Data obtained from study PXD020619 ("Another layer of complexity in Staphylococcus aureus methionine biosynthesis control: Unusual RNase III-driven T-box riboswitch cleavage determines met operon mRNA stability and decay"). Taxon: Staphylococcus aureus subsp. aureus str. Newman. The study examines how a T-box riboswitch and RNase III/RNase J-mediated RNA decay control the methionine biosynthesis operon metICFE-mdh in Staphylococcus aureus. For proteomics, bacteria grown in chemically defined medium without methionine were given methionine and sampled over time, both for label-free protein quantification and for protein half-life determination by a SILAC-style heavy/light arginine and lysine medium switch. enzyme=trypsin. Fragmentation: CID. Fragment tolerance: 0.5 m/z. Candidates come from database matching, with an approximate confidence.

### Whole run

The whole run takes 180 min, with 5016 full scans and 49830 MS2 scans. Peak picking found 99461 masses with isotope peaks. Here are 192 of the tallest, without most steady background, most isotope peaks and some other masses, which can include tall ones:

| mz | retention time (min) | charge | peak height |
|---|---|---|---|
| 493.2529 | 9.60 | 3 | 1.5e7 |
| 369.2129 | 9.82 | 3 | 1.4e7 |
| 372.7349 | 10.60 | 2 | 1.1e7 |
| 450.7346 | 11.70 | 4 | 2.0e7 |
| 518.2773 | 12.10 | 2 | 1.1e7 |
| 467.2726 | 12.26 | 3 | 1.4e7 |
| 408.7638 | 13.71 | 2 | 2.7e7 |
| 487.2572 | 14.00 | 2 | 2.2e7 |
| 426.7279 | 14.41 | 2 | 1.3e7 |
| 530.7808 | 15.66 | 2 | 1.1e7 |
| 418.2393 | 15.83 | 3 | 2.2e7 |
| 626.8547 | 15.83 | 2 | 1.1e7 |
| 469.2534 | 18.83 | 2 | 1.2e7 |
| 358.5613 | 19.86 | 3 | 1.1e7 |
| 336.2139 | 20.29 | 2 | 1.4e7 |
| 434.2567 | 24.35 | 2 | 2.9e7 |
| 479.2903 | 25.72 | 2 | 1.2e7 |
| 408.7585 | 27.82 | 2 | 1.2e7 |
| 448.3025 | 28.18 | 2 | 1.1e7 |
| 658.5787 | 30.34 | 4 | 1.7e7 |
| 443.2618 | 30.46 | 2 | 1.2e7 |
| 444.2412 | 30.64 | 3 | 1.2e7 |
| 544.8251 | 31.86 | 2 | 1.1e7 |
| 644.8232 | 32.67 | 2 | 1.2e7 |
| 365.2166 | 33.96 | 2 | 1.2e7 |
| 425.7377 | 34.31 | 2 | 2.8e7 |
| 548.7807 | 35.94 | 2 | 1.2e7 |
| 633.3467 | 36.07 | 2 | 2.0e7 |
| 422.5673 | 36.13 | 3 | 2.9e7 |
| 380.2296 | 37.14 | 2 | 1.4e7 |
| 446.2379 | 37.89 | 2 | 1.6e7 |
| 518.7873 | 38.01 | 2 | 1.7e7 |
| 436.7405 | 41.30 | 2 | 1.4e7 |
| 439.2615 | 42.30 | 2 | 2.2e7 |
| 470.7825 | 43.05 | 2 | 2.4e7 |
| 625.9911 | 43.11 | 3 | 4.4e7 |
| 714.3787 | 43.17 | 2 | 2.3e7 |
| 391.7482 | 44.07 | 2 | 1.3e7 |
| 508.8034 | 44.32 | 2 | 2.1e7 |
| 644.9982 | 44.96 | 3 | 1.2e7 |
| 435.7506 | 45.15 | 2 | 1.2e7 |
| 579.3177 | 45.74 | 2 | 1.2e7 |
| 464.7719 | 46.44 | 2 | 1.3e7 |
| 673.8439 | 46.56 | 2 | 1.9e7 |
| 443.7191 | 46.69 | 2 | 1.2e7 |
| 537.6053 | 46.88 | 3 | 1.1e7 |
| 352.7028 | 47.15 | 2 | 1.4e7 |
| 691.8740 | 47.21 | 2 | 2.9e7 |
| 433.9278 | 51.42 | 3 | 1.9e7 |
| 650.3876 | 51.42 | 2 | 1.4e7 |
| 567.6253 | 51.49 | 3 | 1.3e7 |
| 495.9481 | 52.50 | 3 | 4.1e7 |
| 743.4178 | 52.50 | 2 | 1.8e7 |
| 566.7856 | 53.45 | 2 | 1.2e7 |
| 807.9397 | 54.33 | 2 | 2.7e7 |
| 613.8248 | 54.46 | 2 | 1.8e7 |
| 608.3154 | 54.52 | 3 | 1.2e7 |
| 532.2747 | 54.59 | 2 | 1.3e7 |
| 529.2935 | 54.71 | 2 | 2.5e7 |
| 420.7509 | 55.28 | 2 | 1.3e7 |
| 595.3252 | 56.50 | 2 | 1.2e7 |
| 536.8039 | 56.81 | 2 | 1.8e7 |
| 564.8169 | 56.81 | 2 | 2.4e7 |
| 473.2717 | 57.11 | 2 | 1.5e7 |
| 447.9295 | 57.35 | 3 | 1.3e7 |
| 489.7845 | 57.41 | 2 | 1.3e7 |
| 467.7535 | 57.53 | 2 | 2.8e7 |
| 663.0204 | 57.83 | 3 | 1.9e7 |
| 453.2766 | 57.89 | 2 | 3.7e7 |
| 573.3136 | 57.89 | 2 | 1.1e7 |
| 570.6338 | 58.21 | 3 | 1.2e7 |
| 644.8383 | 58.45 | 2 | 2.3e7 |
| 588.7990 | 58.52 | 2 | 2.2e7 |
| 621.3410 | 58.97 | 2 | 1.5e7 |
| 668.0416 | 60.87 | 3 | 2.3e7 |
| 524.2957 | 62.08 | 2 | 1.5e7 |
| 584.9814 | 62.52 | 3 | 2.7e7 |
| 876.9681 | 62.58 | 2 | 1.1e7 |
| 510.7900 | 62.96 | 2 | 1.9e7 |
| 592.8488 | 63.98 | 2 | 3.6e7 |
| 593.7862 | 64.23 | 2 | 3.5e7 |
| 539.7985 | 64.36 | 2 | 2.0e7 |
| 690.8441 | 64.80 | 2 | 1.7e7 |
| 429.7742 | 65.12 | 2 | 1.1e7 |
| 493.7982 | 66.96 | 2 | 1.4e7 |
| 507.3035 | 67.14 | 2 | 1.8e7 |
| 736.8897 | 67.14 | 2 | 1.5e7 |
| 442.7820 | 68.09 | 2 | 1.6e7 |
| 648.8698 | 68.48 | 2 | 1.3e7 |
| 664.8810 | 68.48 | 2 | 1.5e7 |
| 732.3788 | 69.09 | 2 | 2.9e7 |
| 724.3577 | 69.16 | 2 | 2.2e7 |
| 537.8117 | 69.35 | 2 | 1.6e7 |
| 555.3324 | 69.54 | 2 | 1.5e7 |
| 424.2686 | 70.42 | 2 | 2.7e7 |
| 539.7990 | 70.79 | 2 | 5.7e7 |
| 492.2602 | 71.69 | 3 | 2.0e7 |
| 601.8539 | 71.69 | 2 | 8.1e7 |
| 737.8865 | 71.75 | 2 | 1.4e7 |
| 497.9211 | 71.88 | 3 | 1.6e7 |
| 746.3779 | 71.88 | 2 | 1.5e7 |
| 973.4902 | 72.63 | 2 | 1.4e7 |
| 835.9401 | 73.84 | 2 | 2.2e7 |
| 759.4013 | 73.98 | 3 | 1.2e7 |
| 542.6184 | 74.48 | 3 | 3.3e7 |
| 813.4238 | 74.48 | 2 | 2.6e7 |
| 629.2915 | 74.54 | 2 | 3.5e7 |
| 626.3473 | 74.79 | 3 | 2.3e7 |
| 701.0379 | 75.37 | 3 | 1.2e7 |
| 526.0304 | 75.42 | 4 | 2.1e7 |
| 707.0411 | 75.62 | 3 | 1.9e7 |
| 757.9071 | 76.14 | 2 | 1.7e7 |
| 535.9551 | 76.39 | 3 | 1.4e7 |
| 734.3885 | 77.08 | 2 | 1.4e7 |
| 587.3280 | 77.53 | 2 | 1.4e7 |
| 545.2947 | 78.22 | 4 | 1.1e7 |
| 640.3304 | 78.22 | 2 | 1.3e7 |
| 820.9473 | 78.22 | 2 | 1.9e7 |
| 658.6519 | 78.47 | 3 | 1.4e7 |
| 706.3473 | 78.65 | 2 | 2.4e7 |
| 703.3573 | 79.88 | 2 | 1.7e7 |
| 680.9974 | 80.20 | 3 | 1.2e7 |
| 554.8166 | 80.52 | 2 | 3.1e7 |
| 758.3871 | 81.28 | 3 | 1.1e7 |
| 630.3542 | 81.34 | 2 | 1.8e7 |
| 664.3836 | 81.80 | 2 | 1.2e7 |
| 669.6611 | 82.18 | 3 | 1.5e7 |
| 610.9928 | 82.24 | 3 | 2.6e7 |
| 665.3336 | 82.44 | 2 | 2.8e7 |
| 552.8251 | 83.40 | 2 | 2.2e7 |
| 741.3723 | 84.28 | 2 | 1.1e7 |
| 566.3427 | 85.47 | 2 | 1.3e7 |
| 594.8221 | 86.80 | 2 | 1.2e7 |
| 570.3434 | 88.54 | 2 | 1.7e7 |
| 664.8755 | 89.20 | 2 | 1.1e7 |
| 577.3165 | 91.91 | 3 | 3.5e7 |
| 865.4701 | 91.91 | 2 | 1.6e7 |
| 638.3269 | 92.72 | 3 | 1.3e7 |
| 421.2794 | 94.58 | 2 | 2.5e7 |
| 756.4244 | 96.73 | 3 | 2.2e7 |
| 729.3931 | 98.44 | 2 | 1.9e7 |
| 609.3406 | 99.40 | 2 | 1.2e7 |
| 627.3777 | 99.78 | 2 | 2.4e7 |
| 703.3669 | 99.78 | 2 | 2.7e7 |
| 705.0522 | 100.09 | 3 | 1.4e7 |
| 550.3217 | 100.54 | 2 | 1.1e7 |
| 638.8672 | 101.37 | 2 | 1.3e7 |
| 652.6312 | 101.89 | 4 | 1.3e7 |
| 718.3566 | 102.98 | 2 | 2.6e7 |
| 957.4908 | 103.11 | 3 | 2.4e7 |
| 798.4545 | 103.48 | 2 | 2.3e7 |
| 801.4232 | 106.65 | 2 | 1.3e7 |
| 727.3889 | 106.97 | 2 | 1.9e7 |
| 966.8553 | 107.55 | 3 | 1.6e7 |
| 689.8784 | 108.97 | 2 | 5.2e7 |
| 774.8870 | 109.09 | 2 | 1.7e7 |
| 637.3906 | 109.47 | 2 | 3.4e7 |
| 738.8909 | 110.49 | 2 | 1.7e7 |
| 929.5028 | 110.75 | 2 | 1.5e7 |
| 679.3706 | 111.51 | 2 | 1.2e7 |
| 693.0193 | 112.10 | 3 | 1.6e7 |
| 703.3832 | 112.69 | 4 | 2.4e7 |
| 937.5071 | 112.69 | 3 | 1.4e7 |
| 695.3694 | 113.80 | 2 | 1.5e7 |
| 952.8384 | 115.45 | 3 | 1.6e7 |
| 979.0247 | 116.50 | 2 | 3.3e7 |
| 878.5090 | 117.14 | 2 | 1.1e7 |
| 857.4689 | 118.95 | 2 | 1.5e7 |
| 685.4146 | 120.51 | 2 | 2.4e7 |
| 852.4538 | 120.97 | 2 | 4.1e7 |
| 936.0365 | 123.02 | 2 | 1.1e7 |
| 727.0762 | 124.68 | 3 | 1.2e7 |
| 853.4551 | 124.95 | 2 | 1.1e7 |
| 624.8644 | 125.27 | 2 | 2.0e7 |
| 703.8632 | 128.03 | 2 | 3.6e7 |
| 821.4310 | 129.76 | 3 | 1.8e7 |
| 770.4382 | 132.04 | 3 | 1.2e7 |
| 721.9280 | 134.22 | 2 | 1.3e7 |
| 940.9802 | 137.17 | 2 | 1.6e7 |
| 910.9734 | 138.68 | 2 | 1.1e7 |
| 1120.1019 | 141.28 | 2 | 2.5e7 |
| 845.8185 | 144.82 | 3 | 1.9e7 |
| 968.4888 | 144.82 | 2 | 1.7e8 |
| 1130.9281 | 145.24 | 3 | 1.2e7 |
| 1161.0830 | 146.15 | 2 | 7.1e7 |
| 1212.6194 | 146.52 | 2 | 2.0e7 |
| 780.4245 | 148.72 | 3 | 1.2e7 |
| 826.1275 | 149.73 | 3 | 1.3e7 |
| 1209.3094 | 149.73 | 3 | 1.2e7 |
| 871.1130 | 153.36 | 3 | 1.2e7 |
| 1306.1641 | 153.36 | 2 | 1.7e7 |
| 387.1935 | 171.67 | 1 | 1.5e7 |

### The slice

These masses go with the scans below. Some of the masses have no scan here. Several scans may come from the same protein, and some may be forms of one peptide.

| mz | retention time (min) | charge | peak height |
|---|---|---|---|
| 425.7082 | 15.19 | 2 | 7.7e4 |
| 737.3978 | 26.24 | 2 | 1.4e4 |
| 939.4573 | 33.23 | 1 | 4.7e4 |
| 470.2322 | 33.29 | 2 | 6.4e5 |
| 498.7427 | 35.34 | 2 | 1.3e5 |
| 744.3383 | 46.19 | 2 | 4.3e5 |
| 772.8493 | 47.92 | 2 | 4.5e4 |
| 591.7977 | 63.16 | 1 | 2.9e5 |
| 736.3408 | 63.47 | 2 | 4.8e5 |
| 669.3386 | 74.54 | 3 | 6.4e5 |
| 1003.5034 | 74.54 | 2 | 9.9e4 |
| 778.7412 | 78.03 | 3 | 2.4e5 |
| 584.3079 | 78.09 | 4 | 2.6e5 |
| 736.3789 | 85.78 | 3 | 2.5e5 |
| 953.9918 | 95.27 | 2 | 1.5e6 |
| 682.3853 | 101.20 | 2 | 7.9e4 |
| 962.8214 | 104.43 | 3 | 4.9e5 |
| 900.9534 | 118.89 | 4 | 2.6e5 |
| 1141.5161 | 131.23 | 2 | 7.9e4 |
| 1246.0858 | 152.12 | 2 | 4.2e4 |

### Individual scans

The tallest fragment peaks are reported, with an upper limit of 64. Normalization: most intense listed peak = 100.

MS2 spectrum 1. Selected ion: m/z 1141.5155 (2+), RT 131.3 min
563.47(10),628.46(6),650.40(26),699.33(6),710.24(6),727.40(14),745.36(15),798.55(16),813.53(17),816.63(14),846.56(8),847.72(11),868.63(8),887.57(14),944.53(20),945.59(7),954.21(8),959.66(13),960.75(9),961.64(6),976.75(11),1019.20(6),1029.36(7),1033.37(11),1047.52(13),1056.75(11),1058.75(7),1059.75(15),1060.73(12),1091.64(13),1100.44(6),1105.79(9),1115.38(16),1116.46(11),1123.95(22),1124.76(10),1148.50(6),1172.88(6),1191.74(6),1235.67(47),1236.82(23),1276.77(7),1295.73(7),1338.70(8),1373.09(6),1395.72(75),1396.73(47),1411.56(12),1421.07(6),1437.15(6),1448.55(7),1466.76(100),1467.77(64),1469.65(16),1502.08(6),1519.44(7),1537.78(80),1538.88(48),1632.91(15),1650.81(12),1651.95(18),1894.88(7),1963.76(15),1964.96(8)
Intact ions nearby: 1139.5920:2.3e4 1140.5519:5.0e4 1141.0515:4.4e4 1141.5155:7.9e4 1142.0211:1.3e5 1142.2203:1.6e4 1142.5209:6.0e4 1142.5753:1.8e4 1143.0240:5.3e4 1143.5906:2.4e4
Peak annotations: 563.47 is y5; 650.40 is y6; 813.53 is y7; 944.53 is y8; 1091.64 is y9; 1148.50 is y10; 1235.67 is y11; 1395.72 is y12; 1466.76 is y13; 1537.78 is y14; 1650.81 is y15; 1056.75 is y19++; 745.36 is b7; 816.63 is b8; 887.57 is b9; 1047.52 is b10; 1191.74 is b12; 1338.70 is b13; 1469.65 is b14; 727.40 is b7-H2O; 798.55 is b8-H2O; 1632.91 is b15 or y15-H2O; 945.59 is y8 isotope; 1236.82 is y11 isotope; 1396.73 is y12 isotope; 1467.77 is y13 isotope; 1538.88 is y14 isotope
Interpretation: VASMDQLAAC(cam)SGFMYSMITAK, 99%
Protein: Beta-ketoacyl-[acyl-carrier-protein] synthase III (fabH, A6QFJ3)

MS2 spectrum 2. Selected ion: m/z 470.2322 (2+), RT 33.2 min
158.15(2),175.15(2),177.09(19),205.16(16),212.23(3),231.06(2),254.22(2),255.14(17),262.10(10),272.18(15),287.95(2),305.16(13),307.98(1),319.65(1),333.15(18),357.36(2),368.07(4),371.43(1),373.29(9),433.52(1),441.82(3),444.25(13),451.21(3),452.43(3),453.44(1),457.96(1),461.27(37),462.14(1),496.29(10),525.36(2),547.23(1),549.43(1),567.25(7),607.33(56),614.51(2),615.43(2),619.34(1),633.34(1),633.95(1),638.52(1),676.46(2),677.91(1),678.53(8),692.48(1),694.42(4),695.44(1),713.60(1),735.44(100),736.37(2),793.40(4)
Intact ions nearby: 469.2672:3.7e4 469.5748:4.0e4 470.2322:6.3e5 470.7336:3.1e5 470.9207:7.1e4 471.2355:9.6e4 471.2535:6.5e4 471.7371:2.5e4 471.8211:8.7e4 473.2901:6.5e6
Peak annotations: 373.29 is y3; 444.25 is y4; 607.33 is y5; 678.53 is y6; 735.44 is y7; 441.82 is y8++; 205.16 is b2; 262.10 is b3; 333.15 is b4; 496.29 is b5; 567.25 is b6; 793.40 is b8; 177.09 is a2; 305.16 is a4; 461.27 is p-H2O++; 736.37 is y7 isotope
Interpretation: GFGAYAPEK, 99%
Protein: Beta-ketoacyl-[acyl-carrier-protein] synthase III (fabH, A6QFJ3)

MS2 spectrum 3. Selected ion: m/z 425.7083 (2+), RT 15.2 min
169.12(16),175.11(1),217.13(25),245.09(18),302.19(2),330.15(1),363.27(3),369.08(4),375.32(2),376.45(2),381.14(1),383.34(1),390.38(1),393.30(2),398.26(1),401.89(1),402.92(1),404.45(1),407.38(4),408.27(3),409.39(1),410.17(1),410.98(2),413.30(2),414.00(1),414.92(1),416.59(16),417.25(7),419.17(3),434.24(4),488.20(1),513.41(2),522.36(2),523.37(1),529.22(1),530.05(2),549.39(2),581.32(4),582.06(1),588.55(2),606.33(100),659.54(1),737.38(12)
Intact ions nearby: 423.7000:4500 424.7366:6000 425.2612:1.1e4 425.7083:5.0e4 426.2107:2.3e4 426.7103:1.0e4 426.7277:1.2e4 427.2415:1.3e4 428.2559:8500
Peak annotations: 363.27 is y3; 434.24 is y4; 549.39 is y5; 606.33 is y6; 737.38 is y7; 245.09 is b2; 217.13 is a2; 416.59 is p-H2O++
Interpretation: IMGDASTR, 99%
Protein: Beta-ketoacyl-[acyl-carrier-protein] synthase III (fabH, A6QFJ3)

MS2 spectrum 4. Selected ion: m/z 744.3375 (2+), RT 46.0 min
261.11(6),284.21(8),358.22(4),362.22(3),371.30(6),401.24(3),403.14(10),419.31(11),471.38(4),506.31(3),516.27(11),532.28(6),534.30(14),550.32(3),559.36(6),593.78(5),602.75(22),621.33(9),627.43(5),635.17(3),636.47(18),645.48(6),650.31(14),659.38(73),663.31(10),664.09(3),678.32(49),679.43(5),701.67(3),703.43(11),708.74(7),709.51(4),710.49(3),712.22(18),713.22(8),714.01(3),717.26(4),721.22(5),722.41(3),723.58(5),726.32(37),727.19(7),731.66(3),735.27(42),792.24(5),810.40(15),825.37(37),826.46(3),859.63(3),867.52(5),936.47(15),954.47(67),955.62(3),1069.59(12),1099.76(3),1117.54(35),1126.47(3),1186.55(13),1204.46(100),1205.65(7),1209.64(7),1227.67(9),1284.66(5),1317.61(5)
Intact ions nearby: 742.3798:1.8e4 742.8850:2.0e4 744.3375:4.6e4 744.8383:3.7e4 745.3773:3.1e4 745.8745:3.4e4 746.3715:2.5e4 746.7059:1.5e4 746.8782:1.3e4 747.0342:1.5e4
Peak annotations: 261.11 is y3; 362.22 is y4; 419.31 is y5; 621.33 is y7; 678.32 is y8; 825.37 is y9; 954.47 is y10; 1117.54 is y11; 559.36 is y11++; 1204.46 is y12; 602.75 is y12++; 1317.61 is y13; 659.38 is y13++; 284.21 is b3; 371.30 is b4; 663.31 is b6; 810.40 is b7; 867.52 is b8; 1069.59 is b10; 1126.47 is b11; 1227.67 is b12; 1284.66 is b13; 401.24 is y5-H2O; 1186.55 is y12-H2O; 650.31 is y13-H2O++; 645.48 is b6-H2O; 936.47 is b9-H2O; 1209.64 is b12-H2O; 506.31 is a5; 516.27 is b5-H2O or y6-H2O; 534.30 is y6 or b5; 735.27 is p-H2O++; 679.43 is y8 isotope; 826.46 is y9 isotope; 955.62 is y10 isotope; 1205.65 is y12 isotope
Interpretation: GIISYEM(ox)GSDGTGGK, 99%
Protein: Beta-ketoacyl-[acyl-carrier-protein] synthase III (fabH, A6QFJ3)

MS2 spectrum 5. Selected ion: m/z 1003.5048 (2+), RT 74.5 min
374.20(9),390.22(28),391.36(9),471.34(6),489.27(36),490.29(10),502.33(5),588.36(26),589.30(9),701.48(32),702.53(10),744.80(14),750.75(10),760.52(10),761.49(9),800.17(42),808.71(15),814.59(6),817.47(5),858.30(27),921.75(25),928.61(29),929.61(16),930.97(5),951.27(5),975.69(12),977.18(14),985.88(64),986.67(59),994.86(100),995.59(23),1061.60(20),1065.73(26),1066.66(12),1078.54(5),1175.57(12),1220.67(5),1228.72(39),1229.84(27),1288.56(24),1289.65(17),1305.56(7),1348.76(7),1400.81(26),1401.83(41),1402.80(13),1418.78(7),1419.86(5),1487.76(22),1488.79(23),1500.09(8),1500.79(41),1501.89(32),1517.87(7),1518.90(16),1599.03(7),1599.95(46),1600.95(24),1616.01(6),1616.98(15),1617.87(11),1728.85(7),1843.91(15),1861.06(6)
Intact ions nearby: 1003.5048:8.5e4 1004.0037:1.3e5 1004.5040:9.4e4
Peak annotations: 390.22 is y4; 489.27 is y5; 701.48 is y7; 814.59 is y8; 928.61 is y9; 1065.73 is y10; 1228.72 is y11; 1400.81 is y13; 1487.76 is y14; 1616.01 is y15; 808.71 is y15++; 858.30 is y16++; 1078.54 is b9; 1305.56 is b11; 1418.78 is b12; 1517.87 is b13; 1616.98 is b14; 471.34 is y5-H2O; 1861.06 is y17-NH3; 374.20 is b3-NH3; 502.33 is b4-NH3; 760.52 is b7-H2O; 1175.57 is b10-NH3; 1288.56 is b11-NH3; 1500.79 is b13-NH3; 588.36 is y6 or b5-H2O; 994.86 is p-H2O++; 490.29 is y5 isotope; 702.53 is y7 isotope; 929.61 is y9 isotope; 1066.66 is y10 isotope; 1229.84 is y11 isotope; 1289.65 is b11-NH3 isotope; 1419.86 is b12 isotope; 1488.79 is y14 isotope; 1501.89 is b13-NH3 isotope; 1617.87 is b14 isotope
Interpretation: QYVQSGDYHNILVVGADK, 99%
Protein: Beta-ketoacyl-[acyl-carrier-protein] synthase III (fabH, A6QFJ3)

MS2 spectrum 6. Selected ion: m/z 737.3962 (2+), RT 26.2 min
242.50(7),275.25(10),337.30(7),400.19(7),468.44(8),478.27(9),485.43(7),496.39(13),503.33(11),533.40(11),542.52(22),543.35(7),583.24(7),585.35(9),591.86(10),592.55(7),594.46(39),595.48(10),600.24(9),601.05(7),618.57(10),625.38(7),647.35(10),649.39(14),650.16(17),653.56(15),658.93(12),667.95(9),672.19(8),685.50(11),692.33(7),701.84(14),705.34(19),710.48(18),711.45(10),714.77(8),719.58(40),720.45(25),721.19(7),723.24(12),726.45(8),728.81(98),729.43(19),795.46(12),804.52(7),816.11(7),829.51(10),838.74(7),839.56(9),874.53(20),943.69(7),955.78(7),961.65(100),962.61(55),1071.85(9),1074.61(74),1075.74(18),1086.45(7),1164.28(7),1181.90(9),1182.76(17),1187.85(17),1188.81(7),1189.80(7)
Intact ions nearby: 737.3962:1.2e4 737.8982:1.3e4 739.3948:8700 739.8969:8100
Peak annotations: 275.25 is y2; 503.33 is y4; 618.57 is y5; 874.53 is y7; 961.65 is y8; 1074.61 is y9; 1187.85 is y10; 594.46 is y10++; 400.19 is b4; 1086.45 is b10; 496.39 is b5-NH3; 710.48 is b7-H2O; 839.56 is b8-NH3; 1182.76 is b11-NH3; 728.81 is p-H2O++; 962.61 is y8 isotope; 1075.74 is y9 isotope; 1188.81 is y10 isotope
Interpretation: ASQILSQQDDIKK, 99%
Protein: Type I restriction enzyme endonuclease subunit (hsdR, A0A0H3K5Q7)

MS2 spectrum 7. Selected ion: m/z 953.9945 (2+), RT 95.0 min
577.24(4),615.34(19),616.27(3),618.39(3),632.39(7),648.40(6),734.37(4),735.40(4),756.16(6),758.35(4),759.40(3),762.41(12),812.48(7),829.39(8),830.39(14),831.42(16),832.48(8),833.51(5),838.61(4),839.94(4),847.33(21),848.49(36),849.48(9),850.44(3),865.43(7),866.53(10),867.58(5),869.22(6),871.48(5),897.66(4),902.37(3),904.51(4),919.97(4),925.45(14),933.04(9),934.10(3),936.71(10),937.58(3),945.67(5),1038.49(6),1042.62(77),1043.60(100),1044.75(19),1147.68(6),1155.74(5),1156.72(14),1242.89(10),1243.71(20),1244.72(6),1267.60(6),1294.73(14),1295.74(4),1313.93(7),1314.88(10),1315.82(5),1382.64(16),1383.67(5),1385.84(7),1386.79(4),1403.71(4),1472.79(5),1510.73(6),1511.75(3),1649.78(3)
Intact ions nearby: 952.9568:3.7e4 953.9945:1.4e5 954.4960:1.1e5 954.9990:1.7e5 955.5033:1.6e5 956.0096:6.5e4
Peak annotations: 632.39 is y5; 832.48 is y7; 1042.62 is y9; 1155.74 is y10; 1242.89 is y11; 865.43 is b9; 615.34 is y5-NH3; 577.24 is b6-NH3; 734.37 is b8-H2O; 735.40 is b8-NH3; 847.33 is b9-H2O; 848.49 is b9-NH3; 616.27 is y5-NH3 isotope; 833.51 is y7 isotope; 849.48 is b9-NH3 isotope
Interpretation: YGNTSAASIPLSIDQELK, 90%
Protein: Beta-ketoacyl-[acyl-carrier-protein] synthase III (fabH, A6QFJ3)

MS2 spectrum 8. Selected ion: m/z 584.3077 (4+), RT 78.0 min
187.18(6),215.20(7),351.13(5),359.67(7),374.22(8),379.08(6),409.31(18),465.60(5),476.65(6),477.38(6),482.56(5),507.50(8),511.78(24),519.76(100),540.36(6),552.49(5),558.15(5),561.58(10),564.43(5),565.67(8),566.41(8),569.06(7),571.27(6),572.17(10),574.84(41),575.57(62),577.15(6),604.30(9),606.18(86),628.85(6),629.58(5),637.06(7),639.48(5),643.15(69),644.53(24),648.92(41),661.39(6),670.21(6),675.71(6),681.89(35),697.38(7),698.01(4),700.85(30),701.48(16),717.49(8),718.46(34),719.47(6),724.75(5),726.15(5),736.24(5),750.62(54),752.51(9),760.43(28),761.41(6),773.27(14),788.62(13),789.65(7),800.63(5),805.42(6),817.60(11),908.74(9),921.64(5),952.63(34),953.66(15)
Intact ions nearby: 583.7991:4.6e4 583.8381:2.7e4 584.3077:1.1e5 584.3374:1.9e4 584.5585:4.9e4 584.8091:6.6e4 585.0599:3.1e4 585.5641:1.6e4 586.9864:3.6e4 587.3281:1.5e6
Peak annotations: 661.39 is y6; 718.46 is y7; 817.60 is y8; 409.31 is y8++; 572.17 is y11++; 519.76 is y14+++; 908.74 is y17++; 648.92 is y18+++; 681.89 is y19+++; 374.22 is b3-NH3; 760.43 is b7-H2O; 700.85 is b12-H2O++; 750.62 is b13-H2O++; 606.18 is y17+++ or b5; 644.53 is b11-H2O++ or y6-NH3; 719.47 is y7 isotope
Interpretation: QYVQSGDYHNILVVGADKLSK, 99%
Protein: Beta-ketoacyl-[acyl-carrier-protein] synthase III (fabH, A6QFJ3)

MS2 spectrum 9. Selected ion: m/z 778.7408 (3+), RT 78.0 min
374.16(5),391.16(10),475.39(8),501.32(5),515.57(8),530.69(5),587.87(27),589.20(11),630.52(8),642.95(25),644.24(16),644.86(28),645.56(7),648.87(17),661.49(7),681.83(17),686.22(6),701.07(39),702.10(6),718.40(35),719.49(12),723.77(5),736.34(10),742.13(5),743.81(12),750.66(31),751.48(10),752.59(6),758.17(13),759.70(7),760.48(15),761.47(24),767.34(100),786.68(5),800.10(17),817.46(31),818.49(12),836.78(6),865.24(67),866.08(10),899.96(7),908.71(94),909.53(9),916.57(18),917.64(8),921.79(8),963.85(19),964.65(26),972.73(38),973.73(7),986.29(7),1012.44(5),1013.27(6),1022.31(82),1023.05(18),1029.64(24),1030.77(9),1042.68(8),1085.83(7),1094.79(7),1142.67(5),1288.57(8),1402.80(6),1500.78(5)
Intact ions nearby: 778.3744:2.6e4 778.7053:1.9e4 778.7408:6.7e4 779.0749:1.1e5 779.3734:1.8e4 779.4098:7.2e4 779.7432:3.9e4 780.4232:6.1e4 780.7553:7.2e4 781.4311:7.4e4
Same neutral mass as scan 8, at another charge and at about the same time. Shared peaks include scan 8's y6, y7, y8, y17++, y18+++ and y19+++.
Peak annotations: 475.39 is y4; 661.49 is y6; 718.40 is y7; 817.46 is y8; 916.57 is y9; 1029.64 is y10; 515.57 is y10++; 1142.67 is y11; 836.78 is y15++; 865.24 is y16++; 908.71 is y17++; 972.73 is y18++; 648.87 is y18+++; 1022.31 is y19++; 681.83 is y19+++; 736.34 is y20+++; 391.16 is b3; 759.70 is b13++; 1013.27 is y19-H2O++; 374.16 is b3-NH3; 501.32 is b4-H2O; 589.20 is b5-NH3; 587.87 is b10-H2O++; 1288.57 is b11-NH3; 1500.78 is b13-NH3; 750.66 is b13-H2O++; 800.10 is b14-H2O++; 644.24 is b11-H2O++ or y6-NH3; 701.07 is b19+++ or b12-H2O++; 963.85 is y18-H2O++ or y18-NH3++; 719.49 is y7 isotope; 818.49 is y8 isotope; 917.64 is y9 isotope; 1030.77 is y10 isotope
Interpretation: QYVQSGDYHNILVVGADKLSK, 99%
Protein: Beta-ketoacyl-[acyl-carrier-protein] synthase III (fabH, A6QFJ3)

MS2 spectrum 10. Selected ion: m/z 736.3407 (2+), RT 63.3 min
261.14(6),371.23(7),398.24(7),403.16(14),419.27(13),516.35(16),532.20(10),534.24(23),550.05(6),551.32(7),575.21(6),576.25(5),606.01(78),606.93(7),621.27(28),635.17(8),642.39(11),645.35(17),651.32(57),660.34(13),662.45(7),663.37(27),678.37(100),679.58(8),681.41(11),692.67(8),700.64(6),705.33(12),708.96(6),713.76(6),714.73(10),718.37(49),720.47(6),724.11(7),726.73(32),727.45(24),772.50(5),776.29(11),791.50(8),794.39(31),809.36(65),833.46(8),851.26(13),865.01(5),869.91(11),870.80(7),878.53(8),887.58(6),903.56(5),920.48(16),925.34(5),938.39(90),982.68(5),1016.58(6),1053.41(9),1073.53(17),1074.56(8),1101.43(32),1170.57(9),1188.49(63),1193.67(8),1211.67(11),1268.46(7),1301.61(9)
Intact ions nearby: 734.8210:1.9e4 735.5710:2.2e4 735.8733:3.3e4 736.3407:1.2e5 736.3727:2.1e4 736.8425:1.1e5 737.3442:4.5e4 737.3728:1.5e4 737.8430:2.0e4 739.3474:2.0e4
Relative to scan 4, the neutral mass is about 15.99 Da lighter. Shared peaks include scan 4's b4, b6, y3, y5, y7 and y8. Moved by the same mass: that scan's b7 to 794.39, b8 to 851.26, b10 to 1053.41, b12 to 1211.67, b13 to 1268.46.
Peak annotations: 261.14 is y3; 419.27 is y5; 621.27 is y7; 678.37 is y8; 809.36 is y9; 938.39 is y10; 1101.43 is y11; 551.32 is y11++; 1188.49 is y12; 1301.61 is y13; 651.32 is y13++; 371.23 is b4; 663.37 is b6; 794.39 is b7; 851.26 is b8; 1053.41 is b10; 1211.67 is b12; 1268.46 is b13; 660.34 is y8-H2O; 1170.57 is y12-H2O; 642.39 is y13-H2O++; 516.35 is b5-H2O; 645.35 is b6-H2O; 776.29 is b7-H2O; 833.46 is b8-H2O; 1193.67 is b12-H2O; 534.24 is y6 or b5; 920.48 is b9-H2O or y10-H2O; 727.45 is p-H2O++
Interpretation: GIISYEMGSDGTGGK, 99%
Protein: Beta-ketoacyl-[acyl-carrier-protein] synthase III (fabH, A6QFJ3)

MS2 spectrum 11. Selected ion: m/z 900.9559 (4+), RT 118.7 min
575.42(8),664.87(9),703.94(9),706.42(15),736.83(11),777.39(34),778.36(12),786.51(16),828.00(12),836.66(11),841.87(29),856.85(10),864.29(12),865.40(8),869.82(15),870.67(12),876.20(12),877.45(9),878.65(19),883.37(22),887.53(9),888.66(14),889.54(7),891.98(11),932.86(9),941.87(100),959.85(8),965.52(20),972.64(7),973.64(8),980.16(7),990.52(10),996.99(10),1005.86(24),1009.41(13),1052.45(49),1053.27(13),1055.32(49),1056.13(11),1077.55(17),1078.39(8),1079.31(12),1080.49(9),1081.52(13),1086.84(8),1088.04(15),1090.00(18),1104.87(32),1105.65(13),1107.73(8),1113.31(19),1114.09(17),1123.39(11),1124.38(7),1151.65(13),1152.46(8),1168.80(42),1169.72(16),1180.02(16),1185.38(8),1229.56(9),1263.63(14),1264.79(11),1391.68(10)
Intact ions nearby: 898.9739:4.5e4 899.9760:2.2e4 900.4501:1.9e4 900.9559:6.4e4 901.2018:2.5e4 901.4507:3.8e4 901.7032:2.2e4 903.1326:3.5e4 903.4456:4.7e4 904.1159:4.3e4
Peak annotations: 575.42 is y11++; 703.94 is y14++; 891.98 is y17++; 941.87 is y18++; 1168.80 is y22++; 1052.45 is b30+++; 1151.65 is b11-NH3; 1104.87 is y21++ or b32+++; 1152.46 is b11-NH3 isotope
Interpretation: DTNGQLTVPKNPQKVVVFDNGSLDTMDALGVGDR, 60%
Protein: ABC transporter substrate-binding protein (G6Y24_07340, A0A6M1XR20), if the peptide is right

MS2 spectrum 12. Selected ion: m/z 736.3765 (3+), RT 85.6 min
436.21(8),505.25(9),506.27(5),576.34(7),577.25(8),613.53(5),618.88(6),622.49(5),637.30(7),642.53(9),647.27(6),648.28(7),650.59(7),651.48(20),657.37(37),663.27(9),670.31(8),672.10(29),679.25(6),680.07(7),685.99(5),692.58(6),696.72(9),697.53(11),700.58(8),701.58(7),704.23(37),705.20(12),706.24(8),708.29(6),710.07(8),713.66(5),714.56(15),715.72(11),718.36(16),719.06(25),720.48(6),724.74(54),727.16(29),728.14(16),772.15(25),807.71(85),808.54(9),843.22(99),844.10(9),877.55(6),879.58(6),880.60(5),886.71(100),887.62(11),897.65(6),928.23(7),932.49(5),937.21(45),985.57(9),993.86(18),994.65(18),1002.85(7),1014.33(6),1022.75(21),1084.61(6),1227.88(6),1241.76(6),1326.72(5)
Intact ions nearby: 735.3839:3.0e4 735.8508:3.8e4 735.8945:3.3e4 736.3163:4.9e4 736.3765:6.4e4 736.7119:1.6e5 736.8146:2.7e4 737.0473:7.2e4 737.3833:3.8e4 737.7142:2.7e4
Peak annotations: 932.49 is y8; 672.10 is y12++; 772.15 is y14++; 807.71 is y15++; 843.22 is y16++; 886.71 is y17++; 937.21 is y18++; 1022.75 is y20++; 436.21 is b4; 505.25 is b5-H2O; 577.25 is b6-NH3; 647.27 is b7-H2O; 648.28 is b7-NH3
Interpretation: YGNTSAASIPLSIDQELKN(deam)GK, 75%; alternatively YGNTSAASIPLSIDQ(deam)ELKNGK, 15%
The doubt is over which residue is modified.
Protein: Beta-ketoacyl-[acyl-carrier-protein] synthase III (fabH, A6QFJ3)

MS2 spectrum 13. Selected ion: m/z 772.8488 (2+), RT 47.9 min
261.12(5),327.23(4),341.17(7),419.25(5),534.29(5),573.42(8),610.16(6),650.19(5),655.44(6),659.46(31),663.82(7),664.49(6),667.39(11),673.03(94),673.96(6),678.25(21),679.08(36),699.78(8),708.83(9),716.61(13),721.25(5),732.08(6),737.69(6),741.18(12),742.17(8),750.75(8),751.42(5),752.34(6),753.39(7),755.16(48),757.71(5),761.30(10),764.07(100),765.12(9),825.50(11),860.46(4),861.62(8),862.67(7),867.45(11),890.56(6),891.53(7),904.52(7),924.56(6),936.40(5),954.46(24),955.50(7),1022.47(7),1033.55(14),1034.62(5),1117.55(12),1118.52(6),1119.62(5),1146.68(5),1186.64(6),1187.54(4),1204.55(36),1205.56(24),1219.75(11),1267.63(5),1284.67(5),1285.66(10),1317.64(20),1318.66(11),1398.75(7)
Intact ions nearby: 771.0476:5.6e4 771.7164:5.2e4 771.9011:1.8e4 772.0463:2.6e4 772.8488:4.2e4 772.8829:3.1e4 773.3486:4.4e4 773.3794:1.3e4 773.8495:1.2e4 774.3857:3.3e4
Compared with scan 4, the neutral mass is about 57.02 Da heavier. The peaks in common include scan 4's y5, y8, y9, y10, y11, y12, y13 and y13++. Shifted by that mass: scan 4's b3 to 341.17, b7 to 867.45, b8 to 924.56, b12 to 1284.67.
Peak annotations: 261.12 is y3; 419.25 is y5; 534.29 is y6; 678.25 is y8; 825.50 is y9; 954.46 is y10; 1117.55 is y11; 1204.55 is y12; 1317.64 is y13; 659.46 is y13++; 341.17 is b3; 867.45 is b7; 924.56 is b8; 1284.67 is b12; 1398.75 is b14; 936.40 is y10-H2O; 1186.64 is y12-H2O; 573.42 is b5-H2O; 1267.63 is b12-NH3; 764.07 is p-H2O++; 955.50 is y10 isotope; 1118.52 is y11 isotope; 1205.56 is y12 isotope; 1318.66 is y13 isotope
Interpretation: (cam)-GIISYEM(ox)GSDGTGGK, 65%
Protein: Beta-ketoacyl-[acyl-carrier-protein] synthase III (fabH, A6QFJ3), if the peptide is right

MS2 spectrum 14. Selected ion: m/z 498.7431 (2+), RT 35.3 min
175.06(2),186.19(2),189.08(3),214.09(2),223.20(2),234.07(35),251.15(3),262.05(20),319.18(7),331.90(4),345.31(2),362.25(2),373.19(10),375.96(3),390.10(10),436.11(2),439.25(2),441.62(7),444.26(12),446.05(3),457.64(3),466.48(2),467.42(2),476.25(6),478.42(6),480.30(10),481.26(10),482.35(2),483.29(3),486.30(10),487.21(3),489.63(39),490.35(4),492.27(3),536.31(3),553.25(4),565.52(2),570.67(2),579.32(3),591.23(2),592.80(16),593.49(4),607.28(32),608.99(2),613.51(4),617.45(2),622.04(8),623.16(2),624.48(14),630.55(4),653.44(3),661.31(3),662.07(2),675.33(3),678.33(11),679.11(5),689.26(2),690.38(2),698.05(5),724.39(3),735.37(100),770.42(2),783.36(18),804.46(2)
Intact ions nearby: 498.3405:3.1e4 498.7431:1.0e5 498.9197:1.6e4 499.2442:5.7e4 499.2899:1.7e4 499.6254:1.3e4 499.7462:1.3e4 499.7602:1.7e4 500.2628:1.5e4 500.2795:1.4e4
Relative to scan 2, the neutral mass is about 57.02 Da heavier. Recurring here: that scan's y3, y4, y5, y6 and y7. Shifted by that mass: scan 2's b2 to 262.05, b3 to 319.18, b4 to 390.10, b5 to 553.25.
Peak annotations: 373.19 is y3; 444.26 is y4; 607.28 is y5; 678.33 is y6; 735.37 is y7; 262.05 is b2; 319.18 is b3; 390.10 is b4; 553.25 is b5; 661.31 is y6-NH3; 234.07 is a2; 489.63 is p-H2O++
Interpretation: (cam)-GFGAYAPEK, 85%
Protein: Beta-ketoacyl-[acyl-carrier-protein] synthase III (fabH, A6QFJ3)

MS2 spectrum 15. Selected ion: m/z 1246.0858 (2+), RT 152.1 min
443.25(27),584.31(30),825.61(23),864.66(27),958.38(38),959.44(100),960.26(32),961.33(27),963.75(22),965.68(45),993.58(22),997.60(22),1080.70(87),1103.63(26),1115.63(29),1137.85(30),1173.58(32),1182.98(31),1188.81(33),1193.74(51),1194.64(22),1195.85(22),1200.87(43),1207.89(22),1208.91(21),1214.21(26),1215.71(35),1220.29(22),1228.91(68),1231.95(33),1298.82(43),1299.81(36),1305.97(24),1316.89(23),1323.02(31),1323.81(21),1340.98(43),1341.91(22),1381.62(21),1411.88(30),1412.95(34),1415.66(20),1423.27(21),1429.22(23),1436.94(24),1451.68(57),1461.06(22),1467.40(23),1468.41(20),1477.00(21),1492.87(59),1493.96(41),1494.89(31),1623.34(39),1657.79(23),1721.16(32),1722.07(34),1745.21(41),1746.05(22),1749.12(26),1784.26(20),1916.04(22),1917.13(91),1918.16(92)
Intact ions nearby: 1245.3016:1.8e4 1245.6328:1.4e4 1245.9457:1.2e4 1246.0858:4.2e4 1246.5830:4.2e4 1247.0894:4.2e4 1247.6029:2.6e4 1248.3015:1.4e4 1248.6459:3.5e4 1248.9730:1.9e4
Peak annotations: 864.66 is y7; 965.68 is y8; 1080.70 is y9; 1193.74 is y10; 1340.98 is y11; 1298.82 is b10; 1411.88 is b11; 1194.64 is y10 isotope; 1299.81 is b10 isotope; 1341.91 is y11 isotope
Interpretation: (cam)-IIDNAYFEQFLDTSDEWISK, 35%
Protein: Beta-ketoacyl-[acyl-carrier-protein] synthase III (fabH, A6QFJ3), if the peptide is right

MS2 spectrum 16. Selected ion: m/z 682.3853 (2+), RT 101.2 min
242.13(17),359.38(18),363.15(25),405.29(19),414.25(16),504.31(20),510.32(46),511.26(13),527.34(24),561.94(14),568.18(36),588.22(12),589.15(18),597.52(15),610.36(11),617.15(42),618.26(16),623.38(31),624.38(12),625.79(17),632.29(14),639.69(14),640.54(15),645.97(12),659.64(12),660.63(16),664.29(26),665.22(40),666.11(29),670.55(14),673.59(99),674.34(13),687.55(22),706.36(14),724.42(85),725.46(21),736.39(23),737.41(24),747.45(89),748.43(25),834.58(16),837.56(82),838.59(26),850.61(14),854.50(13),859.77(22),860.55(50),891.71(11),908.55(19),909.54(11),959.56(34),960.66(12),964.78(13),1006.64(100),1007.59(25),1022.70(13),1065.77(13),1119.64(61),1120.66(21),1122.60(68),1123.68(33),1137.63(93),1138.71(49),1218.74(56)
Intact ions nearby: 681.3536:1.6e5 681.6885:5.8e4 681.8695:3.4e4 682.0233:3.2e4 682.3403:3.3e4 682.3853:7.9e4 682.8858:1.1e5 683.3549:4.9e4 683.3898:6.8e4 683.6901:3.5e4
Peak annotations: 747.45 is y6; 860.55 is y7; 959.56 is y8; 1122.60 is y9; 561.94 is y9++; 242.13 is b2; 405.29 is b3; 504.31 is b4; 673.59 is p-H2O++; 748.43 is y6 isotope; 960.66 is y8 isotope; 1123.68 is y9 isotope
Interpretation: LQYVIPNEFLK, 85%
Protein: BppU N-terminal domain-containing protein (NWMN_0306, A0A0H3K649)

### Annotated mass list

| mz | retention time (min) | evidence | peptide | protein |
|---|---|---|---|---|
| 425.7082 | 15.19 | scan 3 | IMGDASTR | fabH |
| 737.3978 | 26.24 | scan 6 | ASQILSQQDDIKK | hsdR |
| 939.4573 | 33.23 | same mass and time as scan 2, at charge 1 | GFGAYAPEK | fabH |
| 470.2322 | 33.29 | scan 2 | GFGAYAPEK | fabH |
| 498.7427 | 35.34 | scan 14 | (cam)-GFGAYAPEK | fabH |
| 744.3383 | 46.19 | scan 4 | GIISYEM(ox)GSDGTGGK | fabH |
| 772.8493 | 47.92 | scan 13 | (cam)-GIISYEM(ox)GSDGTGGK (uncertain) | fabH, if the peptide is right |
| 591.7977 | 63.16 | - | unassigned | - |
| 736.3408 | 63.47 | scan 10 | GIISYEMGSDGTGGK | fabH |
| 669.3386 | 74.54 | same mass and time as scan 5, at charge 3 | QYVQSGDYHNILVVGADK | fabH |
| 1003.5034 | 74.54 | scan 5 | QYVQSGDYHNILVVGADK | fabH |
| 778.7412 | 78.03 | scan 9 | QYVQSGDYHNILVVGADKLSK | fabH |
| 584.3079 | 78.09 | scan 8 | QYVQSGDYHNILVVGADKLSK | fabH |
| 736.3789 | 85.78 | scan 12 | YGNTSAASIPLSIDQELKN(deam)GK (site uncertain) | fabH |
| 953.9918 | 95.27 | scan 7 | YGNTSAASIPLSIDQELK | fabH |
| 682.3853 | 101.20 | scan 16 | LQYVIPNEFLK | BppU N-terminal domain-containing protein (A0A0H3K649) |
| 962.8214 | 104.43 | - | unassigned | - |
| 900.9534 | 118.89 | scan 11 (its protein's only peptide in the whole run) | DTNGQLTVPKNPQKVVVFDNGSLDTMDALGVGDR (uncertain) | ABC transporter substrate-binding protein (A0A6M1XR20), if the peptide is right (rests on one peptide) |
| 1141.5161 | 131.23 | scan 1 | VASMDQLAAC(cam)SGFMYSMITAK | fabH |
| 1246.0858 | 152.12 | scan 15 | (cam)-IIDNAYFEQFLDTSDEWISK (only a guess) | fabH, if the peptide is right |

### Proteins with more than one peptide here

- Scans 1, 2, 3, 4, 5, 7, 8, 9, 10, 12 and 14: 8 peptides of Beta-ketoacyl-[acyl-carrier-protein] synthase III (fabH, A6QFJ3). These scans cover residues 7-15, 103-144, 174-188, 213-220 and 266-286 of its 313 residues. Scans 13 and 15 may belong here too.